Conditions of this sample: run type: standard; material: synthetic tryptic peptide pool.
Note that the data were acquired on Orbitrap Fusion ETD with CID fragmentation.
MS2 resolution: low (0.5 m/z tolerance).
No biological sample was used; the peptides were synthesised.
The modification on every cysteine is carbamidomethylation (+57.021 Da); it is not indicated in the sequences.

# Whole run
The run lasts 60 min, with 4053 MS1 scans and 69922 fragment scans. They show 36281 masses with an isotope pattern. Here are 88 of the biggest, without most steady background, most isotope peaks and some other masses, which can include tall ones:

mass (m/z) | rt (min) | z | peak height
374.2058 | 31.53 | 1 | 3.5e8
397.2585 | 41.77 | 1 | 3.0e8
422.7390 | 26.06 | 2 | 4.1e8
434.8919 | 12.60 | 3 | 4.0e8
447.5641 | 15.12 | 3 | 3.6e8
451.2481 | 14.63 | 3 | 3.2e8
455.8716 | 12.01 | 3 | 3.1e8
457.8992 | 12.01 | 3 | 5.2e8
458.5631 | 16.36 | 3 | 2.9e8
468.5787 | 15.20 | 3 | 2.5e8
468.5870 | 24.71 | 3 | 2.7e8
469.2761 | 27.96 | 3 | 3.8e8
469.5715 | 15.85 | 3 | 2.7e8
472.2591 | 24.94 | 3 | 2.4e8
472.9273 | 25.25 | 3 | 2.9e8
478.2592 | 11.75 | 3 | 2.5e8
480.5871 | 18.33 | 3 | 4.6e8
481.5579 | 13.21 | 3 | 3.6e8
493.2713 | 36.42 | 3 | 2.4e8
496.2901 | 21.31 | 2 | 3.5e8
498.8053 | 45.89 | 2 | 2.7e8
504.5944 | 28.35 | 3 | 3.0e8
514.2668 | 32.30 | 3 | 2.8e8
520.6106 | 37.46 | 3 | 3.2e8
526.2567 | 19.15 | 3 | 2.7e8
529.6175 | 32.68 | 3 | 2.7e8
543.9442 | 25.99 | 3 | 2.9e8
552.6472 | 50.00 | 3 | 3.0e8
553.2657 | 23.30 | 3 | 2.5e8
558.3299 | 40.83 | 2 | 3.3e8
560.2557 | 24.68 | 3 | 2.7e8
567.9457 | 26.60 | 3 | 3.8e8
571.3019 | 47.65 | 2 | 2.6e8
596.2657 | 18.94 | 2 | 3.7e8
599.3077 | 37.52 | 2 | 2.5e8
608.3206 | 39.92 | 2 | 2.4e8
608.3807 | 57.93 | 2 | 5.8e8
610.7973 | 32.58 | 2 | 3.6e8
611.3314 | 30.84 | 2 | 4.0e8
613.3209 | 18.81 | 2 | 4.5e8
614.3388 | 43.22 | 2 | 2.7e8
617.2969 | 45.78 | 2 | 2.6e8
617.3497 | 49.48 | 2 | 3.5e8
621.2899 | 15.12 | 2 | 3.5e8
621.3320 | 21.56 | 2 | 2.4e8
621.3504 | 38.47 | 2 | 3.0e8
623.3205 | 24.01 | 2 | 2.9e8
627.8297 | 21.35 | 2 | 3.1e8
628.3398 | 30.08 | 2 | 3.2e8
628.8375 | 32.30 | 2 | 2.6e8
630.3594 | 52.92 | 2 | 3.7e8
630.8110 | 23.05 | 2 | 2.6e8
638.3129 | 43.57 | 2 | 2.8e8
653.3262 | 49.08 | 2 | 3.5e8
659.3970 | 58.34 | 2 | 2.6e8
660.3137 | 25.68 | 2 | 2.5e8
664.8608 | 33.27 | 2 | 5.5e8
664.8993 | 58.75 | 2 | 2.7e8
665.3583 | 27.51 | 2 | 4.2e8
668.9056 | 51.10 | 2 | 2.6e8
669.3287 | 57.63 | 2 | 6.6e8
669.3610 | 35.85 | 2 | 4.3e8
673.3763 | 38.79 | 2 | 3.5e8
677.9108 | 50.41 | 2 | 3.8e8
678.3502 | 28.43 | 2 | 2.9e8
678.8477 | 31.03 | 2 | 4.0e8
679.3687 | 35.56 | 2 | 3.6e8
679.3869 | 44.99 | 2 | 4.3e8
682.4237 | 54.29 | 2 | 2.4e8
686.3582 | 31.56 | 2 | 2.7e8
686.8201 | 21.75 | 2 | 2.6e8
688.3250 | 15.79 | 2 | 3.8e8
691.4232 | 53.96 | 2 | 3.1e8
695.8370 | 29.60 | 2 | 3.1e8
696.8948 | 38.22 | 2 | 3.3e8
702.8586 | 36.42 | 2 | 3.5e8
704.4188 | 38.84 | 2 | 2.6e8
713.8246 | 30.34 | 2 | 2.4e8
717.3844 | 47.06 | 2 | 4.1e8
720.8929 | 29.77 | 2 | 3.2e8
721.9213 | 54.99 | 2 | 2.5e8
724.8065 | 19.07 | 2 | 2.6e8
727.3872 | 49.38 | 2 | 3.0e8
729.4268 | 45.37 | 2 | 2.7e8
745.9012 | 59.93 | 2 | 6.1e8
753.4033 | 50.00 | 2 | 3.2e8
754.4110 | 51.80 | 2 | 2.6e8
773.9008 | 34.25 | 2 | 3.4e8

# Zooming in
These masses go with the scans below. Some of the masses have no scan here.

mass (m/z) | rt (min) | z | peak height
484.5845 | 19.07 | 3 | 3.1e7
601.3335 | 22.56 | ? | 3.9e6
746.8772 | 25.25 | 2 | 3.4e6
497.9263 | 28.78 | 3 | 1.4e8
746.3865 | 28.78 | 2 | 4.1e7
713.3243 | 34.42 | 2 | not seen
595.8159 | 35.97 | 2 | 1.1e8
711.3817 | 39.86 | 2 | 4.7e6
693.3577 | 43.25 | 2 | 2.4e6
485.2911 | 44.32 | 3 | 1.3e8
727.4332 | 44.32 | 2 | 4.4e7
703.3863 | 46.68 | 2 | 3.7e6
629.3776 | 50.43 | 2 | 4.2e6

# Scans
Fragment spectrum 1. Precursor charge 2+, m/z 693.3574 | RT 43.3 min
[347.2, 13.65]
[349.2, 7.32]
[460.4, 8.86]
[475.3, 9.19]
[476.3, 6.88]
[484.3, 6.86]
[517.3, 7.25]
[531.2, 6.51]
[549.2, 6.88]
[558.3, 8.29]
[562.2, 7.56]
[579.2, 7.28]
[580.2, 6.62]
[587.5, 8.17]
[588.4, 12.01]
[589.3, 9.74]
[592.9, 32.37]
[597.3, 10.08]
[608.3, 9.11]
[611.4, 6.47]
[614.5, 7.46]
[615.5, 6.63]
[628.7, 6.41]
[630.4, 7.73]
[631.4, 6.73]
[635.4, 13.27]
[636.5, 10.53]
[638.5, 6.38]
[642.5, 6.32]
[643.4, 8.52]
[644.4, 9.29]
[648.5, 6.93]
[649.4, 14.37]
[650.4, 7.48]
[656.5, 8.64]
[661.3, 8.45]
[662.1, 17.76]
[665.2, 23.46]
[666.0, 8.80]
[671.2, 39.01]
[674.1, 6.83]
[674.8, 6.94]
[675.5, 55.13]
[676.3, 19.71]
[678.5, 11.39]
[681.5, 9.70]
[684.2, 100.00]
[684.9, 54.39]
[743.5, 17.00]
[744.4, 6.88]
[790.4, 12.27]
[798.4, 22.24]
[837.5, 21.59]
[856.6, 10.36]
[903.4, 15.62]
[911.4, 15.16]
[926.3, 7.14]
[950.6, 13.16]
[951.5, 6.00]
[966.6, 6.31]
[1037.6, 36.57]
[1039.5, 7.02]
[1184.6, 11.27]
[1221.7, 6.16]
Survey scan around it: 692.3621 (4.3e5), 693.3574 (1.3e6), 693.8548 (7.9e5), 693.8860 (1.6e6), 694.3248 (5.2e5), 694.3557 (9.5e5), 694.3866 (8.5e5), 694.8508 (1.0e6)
First choice: SNFSLM[+15.9949]TELSIK, 99%
Matched peaks: 684.2: precursor-H2O++, 1037.6: y9, 592.9: y10++, 837.5: y7, 347.2: y3, 950.6: y8, 1184.6: y10, 589.3: y5, 460.4: y4, 349.2: b3, 926.3: b8, 1039.5: b9, 549.2: b5, 531.2: b5-H2O, 951.5: y8 isotope

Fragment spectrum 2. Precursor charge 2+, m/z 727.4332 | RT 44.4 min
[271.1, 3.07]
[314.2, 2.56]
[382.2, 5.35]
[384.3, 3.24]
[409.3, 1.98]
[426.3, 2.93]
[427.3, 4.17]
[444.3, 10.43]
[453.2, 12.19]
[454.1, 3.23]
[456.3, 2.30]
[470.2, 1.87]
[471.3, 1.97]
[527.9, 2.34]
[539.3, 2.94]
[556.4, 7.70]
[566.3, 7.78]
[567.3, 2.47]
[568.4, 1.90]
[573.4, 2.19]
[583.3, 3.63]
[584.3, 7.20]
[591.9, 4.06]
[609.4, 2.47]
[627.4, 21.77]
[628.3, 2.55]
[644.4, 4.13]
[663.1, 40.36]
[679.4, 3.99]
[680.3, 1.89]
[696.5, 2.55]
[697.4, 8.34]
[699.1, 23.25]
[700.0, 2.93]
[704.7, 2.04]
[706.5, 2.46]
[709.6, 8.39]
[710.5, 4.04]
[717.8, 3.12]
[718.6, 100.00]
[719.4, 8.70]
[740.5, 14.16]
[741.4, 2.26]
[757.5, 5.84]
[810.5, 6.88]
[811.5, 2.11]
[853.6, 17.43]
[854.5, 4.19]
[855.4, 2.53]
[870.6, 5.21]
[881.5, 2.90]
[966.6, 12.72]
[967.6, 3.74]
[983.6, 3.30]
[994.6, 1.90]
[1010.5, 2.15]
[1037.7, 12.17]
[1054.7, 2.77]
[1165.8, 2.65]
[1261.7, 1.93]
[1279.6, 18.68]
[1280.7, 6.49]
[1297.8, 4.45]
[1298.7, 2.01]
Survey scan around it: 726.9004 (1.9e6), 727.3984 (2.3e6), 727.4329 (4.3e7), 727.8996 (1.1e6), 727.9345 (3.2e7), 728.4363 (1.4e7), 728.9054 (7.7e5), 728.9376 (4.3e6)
First choice: EAAQALLLAELRR, 99%
Matched peaks: 718.6: precursor-H2O++, 663.1: y12++, 627.4: y5-NH3 or y11++, 1279.6: b12, 853.6: y7-NH3 or a9, 740.5: y6-NH3, 966.6: y8-NH3, 453.2: b5-H2O, 1037.7: y9-NH3, 444.3: y3, 697.4: b7, 566.3: b6-H2O, 584.3: b6, 810.5: b8, 1280.7: b12 isotope, 757.5: y6, 382.2: b4-H2O, 870.6: y7, 644.4: y5, 591.9: y10++, 679.4: b7-H2O, 967.6: y8-NH3 isotope, 983.6: y8, 426.3: y3-H2O, 881.5: b9, 1054.7: y9, 314.2: y2-NH3, 527.9: y9++, 741.4: y6-NH3 isotope, 573.4: y4, 1010.5: b10, 811.5: b8 isotope, 471.3: b5, 1261.7: b12-H2O

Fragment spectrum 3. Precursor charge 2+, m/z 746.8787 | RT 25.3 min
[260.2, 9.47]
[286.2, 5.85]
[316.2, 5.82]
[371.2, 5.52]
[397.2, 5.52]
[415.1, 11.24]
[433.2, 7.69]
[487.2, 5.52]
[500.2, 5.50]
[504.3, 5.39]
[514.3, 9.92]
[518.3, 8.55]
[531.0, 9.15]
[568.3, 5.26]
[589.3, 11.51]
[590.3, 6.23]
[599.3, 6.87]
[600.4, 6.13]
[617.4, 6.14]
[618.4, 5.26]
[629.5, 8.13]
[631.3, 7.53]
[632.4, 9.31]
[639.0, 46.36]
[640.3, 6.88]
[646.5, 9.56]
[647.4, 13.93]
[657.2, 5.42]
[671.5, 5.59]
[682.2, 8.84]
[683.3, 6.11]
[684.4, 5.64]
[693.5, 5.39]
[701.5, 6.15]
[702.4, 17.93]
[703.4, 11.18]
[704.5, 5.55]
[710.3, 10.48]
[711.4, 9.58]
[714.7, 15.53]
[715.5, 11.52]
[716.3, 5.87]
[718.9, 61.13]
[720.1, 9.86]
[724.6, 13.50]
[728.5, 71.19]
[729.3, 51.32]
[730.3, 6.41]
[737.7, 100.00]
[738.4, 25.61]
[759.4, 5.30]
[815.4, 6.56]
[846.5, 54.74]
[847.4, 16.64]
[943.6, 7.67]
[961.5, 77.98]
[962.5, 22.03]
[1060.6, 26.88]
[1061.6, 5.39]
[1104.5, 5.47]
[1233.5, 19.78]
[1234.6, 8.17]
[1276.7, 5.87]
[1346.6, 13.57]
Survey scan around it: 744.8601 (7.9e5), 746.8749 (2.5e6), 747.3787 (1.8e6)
First choice: SESEVN[+0.9840]SLKEEIK, 99%
Matched peaks: 737.7: precursor-H2O++, 961.5: y8, 846.5: y7, 639.0: y11++, 1060.6: y9, 962.5: y8 isotope, 1233.5: b11, 647.4: b6, 1346.6: b12, 415.1: b4-H2O, 514.3: b5-H2O, 646.5: y5, 260.2: y2, 531.0: y9++, 518.3: y4, 1234.6: b11 isotope, 433.2: b4, 943.6: y8-H2O, 1276.7: y11, 286.2: b3-H2O, 500.2: y4-H2O, 1104.5: b10, 1061.6: y9 isotope, 504.3: a5, 759.4: y6

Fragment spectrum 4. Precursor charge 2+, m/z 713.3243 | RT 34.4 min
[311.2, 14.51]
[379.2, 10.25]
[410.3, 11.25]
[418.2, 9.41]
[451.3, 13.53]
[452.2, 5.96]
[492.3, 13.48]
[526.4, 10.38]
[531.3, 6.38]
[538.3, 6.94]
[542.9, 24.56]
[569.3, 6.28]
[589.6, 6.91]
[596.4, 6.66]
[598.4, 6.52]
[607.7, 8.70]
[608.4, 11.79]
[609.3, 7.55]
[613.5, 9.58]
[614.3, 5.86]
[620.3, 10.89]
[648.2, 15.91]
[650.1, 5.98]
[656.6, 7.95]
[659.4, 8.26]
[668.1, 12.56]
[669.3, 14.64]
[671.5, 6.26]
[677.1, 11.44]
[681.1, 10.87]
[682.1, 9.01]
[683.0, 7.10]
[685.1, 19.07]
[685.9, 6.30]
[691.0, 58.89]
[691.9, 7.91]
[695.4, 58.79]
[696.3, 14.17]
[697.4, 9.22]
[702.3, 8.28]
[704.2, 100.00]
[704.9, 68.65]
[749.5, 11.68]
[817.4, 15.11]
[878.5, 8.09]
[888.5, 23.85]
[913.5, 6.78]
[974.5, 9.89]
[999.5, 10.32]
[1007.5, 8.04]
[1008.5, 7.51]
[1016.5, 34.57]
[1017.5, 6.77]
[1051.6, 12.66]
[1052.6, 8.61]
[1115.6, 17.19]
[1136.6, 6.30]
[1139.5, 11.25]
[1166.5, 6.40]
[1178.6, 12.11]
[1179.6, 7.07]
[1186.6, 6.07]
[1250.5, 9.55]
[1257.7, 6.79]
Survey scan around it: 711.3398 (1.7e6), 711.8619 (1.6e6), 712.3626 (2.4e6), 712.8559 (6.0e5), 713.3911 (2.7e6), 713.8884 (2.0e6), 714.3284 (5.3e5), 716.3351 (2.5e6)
First choice: CEEEEEKIFGR, 95%
Matched peaks: 704.2: precursor-H2O++, 492.3: y4, 749.5: y6, 677.1: b5, 620.3: y5, 379.2: y3, 878.5: y7, 1007.5: y8, 1166.5: a9, 1136.6: y9

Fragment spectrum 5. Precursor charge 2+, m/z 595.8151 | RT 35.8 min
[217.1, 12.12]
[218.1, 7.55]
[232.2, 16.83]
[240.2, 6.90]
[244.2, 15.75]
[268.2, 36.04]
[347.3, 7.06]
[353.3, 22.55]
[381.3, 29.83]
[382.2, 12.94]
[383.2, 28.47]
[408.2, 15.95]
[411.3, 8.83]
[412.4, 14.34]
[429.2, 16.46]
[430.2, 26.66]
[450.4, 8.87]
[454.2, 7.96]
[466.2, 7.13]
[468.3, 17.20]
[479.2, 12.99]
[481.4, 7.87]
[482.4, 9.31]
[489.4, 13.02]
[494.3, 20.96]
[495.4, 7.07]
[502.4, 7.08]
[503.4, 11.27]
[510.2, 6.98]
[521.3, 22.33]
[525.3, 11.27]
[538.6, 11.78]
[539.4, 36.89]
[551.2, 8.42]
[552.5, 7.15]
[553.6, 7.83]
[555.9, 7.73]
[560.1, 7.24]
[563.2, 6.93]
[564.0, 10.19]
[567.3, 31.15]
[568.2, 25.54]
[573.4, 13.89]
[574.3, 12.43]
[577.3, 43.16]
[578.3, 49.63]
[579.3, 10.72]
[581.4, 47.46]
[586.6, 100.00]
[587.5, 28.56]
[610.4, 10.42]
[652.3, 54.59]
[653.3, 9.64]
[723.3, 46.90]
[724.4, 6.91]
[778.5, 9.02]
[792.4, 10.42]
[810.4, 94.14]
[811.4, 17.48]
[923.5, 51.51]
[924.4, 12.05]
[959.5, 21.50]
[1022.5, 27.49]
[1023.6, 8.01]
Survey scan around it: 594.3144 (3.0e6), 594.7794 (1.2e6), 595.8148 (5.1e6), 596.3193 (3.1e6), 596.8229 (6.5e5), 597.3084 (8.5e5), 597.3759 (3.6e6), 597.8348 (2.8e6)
First choice: PAVLSAASFDGR, 99%
Matched peaks: 586.6: precursor-H2O++, 810.4: y8, 652.3: y6, 923.5: y9, 581.4: y5, 723.3: y7, 539.4: b6, 268.2: b3, 381.3: b4, 1022.5: y10, 353.3: a4, 521.3: b6-H2O, 959.5: b10, 494.3: y4, 811.4: y8 isotope, 468.3: b5, 232.2: y2, 924.4: y9 isotope, 610.4: b7, 792.4: y8-H2O, 653.3: y6 isotope, 450.4: b5-H2O, 1023.6: y10 isotope, 495.4: y4 isotope, 347.3: y3, 563.2: y5-H2O, 724.4: y7 isotope, 240.2: a3

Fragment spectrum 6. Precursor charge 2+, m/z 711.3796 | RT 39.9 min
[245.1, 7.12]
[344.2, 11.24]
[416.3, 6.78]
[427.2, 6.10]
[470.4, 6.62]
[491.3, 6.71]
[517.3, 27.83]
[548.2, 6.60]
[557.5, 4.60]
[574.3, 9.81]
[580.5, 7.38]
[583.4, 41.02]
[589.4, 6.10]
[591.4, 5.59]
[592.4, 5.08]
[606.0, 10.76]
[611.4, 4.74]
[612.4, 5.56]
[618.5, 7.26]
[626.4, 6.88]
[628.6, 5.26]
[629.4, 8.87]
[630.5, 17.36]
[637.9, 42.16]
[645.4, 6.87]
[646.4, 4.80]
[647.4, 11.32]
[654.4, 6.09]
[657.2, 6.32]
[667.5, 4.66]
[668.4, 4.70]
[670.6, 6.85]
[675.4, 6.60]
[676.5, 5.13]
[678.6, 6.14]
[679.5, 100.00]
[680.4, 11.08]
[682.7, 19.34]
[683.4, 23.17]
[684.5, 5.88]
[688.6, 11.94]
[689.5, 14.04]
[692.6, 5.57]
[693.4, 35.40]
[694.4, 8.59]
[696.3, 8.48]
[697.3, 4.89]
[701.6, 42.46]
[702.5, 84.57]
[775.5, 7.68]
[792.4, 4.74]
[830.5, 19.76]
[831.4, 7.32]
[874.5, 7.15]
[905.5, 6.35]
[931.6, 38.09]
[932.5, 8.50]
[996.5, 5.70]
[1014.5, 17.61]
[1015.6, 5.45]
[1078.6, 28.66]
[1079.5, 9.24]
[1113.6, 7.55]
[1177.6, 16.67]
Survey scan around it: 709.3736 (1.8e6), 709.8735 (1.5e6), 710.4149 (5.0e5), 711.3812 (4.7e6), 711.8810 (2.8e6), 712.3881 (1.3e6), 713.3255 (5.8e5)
First choice: FPVM[+15.9949]TEAITQIR, 99%
Matched peaks: 702.5: precursor-H2O++, 701.6: y6, 637.9: y11++, 931.6: y8, 1078.6: y9, 517.3: y4, 683.4: y6-H2O, 830.5: y7, 630.5: y5, 1177.6: y10, 344.2: b3, 574.3: b5-H2O, 1079.5: y9 isotope, 932.5: y8 isotope, 831.4: y7 isotope, 245.1: b2, 416.3: y3, 491.3: b4, 905.5: b8, 589.4: y10++, 612.4: y5-H2O, 792.4: b7

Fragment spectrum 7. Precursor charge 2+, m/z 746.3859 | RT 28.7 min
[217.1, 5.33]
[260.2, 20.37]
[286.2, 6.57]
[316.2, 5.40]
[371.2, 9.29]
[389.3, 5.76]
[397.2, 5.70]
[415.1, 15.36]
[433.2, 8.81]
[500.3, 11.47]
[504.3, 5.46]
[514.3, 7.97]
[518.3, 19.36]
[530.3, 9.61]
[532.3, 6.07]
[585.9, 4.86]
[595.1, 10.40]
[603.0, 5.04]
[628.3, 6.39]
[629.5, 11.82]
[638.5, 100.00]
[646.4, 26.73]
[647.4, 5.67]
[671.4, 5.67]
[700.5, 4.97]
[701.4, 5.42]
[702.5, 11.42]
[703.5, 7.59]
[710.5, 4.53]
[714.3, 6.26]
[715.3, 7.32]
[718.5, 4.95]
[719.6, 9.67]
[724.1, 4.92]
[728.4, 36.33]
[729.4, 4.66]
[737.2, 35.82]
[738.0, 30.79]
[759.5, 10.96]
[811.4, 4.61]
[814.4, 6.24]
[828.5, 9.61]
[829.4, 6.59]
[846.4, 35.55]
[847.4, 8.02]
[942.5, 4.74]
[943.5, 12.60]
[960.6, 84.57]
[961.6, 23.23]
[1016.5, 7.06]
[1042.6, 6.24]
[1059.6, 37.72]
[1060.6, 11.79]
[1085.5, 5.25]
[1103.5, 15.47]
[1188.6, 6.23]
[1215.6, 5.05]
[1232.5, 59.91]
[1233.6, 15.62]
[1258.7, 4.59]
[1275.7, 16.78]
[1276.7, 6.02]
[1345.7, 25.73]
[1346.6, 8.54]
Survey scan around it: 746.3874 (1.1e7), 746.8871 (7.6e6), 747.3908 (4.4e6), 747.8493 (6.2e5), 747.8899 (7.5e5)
Relative to scan 3, the neutral mass is about 0.99 Da lighter. Recurring here: that scan's b4, y2, y4, y5, y6, y7 and y11++.
First choice: SESEVNSLKEEIK, 99%
Matched peaks: 638.5: y11++, 960.6: y8, 1232.5: b11, 1059.6: y9, 737.2: precursor-H2O++, 846.4: y7, 646.4: y5, 1345.7: b12, 961.6: y8 isotope, 260.2: y2, 518.3: y4, 1275.7: y11, 1233.6: b11 isotope, 1103.5: b10, 415.1: b4-H2O, 943.5: y8-NH3, 629.5: y11-H2O++ or y5-NH3, 1060.6: y9 isotope, 500.3: y4-H2O, 759.5: y6, 595.1: y10++, 530.3: y9++, 828.5: y7-H2O or b8-H2O, 371.2: y3-H2O or y6-H2O++, 433.2: b4, 1346.6: b12 isotope, 847.4: y7 isotope, 514.3: b5-H2O, 715.3: b7-H2O, 286.2: b3-H2O, 1042.6: y9-NH3, 1188.6: y10, 532.3: b5, 1276.7: y11 isotope, 389.3: y3, 647.4: y5 isotope, 504.3: a5, 217.1: b2, 1085.5: b10-H2O, 1215.6: b11-NH3, 942.5: y8-H2O, 1258.7: y11-NH3

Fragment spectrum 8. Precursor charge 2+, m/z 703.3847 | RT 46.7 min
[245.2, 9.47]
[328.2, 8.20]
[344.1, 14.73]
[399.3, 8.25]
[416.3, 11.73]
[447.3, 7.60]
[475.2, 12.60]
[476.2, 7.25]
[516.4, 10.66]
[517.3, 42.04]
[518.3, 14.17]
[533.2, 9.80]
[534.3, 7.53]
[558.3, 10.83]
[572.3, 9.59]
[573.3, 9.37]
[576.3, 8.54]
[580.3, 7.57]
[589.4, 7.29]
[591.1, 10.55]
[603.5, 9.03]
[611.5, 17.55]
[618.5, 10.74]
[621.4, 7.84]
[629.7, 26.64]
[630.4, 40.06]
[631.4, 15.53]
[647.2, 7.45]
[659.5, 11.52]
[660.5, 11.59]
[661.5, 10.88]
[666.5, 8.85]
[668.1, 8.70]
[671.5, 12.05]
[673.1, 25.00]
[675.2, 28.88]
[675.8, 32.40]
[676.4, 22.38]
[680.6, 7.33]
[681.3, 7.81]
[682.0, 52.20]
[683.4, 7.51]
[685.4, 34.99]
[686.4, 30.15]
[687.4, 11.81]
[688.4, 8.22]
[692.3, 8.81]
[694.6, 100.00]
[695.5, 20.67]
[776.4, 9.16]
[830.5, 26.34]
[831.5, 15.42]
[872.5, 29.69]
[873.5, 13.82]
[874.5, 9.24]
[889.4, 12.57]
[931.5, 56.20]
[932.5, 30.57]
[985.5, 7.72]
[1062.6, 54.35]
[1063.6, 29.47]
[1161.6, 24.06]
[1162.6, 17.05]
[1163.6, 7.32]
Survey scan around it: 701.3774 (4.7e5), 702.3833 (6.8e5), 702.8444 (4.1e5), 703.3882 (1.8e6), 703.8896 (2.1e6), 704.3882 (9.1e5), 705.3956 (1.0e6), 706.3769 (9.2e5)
Against scan 6, this peptide measures about 15.99 Da lighter. The peaks in common include that scan's b2, b3, y3, y4, y5, y7 and y8. Shifted by that mass: that scan's b4 to 475.2, b7 to 776.4, b8 to 889.4, y9 to 1062.6, y10 to 1161.6.
First choice: FPVMTEAITQIR, 99%
Matched peaks: 694.6: precursor-H2O++, 931.5: y8, 1062.6: y9, 517.3: y4, 630.4: y5, 932.5: y8 isotope, 1063.6: y9 isotope, 830.5: y7, 1161.6: y10, 1162.6: y10 isotope, 631.4: y5 isotope, 831.5: y7 isotope, 344.1: b3, 518.3: y4 isotope, 475.2: b4, 889.4: b8, 416.3: y3, 558.3: b5-H2O, 245.2: b2, 776.4: b7, 576.3: b5, 399.3: y3-NH3, 447.3: a4, 683.4: y6-H2O

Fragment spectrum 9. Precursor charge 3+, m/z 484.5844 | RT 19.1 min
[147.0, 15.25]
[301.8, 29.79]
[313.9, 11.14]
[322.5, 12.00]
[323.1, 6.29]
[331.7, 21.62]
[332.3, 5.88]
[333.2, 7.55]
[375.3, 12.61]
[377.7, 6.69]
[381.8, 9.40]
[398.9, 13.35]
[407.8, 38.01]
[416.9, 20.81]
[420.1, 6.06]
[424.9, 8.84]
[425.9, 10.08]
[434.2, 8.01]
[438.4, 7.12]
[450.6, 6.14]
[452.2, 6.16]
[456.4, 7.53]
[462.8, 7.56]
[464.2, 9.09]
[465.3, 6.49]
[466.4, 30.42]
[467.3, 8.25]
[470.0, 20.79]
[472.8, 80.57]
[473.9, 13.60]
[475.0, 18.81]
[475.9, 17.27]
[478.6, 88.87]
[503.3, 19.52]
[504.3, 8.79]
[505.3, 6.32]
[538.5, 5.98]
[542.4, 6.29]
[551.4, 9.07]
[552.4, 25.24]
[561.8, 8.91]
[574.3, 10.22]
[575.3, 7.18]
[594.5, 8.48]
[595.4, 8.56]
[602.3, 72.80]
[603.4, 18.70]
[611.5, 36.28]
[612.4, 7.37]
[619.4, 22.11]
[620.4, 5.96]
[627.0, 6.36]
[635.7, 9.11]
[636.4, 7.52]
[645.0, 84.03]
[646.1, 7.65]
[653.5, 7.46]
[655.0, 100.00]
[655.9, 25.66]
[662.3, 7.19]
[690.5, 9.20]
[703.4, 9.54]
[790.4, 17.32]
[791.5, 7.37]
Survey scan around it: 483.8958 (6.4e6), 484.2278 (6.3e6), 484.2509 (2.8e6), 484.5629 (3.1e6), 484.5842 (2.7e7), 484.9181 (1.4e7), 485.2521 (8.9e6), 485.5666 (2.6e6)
First choice: [+26.0157]-HGKPTDSTPATWK, 80%
Matched peaks: 478.6: precursor-H2O+++, 645.0: y12++, 602.3: y5, 301.8: y5++, 552.4: y10++, 331.7: b6++, 416.9: b8-H2O++, 603.4: y5 isotope, 790.4: y7, 147.0: y1, 375.3: b7++, 425.9: b8++, 703.4: y6, 551.4: b11-H2O++, 434.2: y3, 333.2: y2, 653.5: b12++, 791.5: y7 isotope, 662.3: b6

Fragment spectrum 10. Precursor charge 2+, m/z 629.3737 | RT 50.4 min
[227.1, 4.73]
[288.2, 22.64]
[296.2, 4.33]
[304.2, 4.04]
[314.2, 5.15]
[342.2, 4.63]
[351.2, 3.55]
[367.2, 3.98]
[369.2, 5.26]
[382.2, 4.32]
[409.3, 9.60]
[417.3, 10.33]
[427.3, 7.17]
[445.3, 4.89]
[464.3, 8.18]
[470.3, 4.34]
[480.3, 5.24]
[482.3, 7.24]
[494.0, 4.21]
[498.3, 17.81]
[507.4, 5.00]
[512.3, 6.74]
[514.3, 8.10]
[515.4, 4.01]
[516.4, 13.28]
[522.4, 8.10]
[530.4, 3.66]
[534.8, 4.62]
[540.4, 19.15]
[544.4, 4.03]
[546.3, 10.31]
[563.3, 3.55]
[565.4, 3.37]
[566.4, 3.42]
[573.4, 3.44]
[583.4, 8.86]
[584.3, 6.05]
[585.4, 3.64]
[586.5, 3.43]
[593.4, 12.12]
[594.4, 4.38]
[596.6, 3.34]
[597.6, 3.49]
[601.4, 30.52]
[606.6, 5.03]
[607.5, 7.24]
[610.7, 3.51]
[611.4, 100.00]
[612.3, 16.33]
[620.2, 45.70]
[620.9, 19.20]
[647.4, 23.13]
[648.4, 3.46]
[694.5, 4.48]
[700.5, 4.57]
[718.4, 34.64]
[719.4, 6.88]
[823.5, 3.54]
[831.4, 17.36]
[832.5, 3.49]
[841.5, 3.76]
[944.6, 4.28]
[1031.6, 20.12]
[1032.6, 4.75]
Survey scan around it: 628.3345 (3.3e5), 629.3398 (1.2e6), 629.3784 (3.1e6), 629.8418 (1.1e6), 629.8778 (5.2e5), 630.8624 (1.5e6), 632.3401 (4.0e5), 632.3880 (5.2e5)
First choice: LLSLLATEIER, 90%
Matched peaks: 611.4: b6, 620.2: precursor-H2O++, 718.4: y6, 647.4: y5, 1031.6: y9, 540.4: b5, 831.4: y7, 612.3: b6 isotope, 516.4: y9++, 593.4: b6-H2O, 417.3: y3, 546.3: y4, 409.3: b4-H2O, 583.4: a6, 522.4: b5-H2O, 427.3: b4, 719.4: y6 isotope, 314.2: b3, 1032.6: y9 isotope, 227.1: b2, 694.5: b7-H2O, 594.4: b6-H2O isotope, 296.2: b3-H2O, 944.6: y8, 304.2: y2, 841.5: b8, 823.5: b8-H2O, 832.5: y7 isotope, 648.4: y5 isotope

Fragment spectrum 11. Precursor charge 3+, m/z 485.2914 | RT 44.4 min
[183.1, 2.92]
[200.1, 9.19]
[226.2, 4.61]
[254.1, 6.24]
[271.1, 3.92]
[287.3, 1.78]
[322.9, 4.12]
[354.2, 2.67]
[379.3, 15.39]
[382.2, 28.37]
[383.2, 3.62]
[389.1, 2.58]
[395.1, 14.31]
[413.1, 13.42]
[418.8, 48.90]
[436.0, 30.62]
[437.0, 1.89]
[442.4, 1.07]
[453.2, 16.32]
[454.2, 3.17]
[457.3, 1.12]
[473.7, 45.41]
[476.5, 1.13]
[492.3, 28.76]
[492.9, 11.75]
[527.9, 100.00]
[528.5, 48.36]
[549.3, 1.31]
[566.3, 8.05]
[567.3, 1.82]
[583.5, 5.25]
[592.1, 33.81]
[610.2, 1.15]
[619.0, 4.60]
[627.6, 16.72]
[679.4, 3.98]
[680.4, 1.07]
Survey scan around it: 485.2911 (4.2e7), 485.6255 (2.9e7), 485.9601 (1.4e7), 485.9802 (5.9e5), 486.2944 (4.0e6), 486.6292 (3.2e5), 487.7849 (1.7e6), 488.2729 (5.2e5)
First choice: EAAQALLLAELRR, 99%
Matched peaks: 527.9: y9++, 418.8: y11+++, 592.1: y10++, 436.0: y7++, 492.3: y8++, 382.2: b4-H2O, 627.6: y11++, 453.2: b5-H2O, 379.3: y6++, 395.1: y10+++, 566.3: b6-H2O, 254.1: b3-H2O, 679.4: b7-H2O, 183.1: b2-H2O, 567.3: b6-H2O isotope

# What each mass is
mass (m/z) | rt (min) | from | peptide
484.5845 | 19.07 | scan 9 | [+26.0157]-HGKPTDSTPATWK (uncertain)
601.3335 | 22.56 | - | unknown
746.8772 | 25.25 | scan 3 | SESEVN[+0.9840]SLKEEIK
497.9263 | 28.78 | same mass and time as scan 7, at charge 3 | SESEVNSLKEEIK
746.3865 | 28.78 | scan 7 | SESEVNSLKEEIK
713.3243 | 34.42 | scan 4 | CEEEEEKIFGR
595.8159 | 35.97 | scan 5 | PAVLSAASFDGR
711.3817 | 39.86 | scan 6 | FPVM[+15.9949]TEAITQIR
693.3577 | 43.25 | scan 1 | SNFSLM[+15.9949]TELSIK
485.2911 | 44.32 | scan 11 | EAAQALLLAELRR
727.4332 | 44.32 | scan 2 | EAAQALLLAELRR
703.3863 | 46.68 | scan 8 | FPVMTEAITQIR
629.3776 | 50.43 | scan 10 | LLSLLATEIER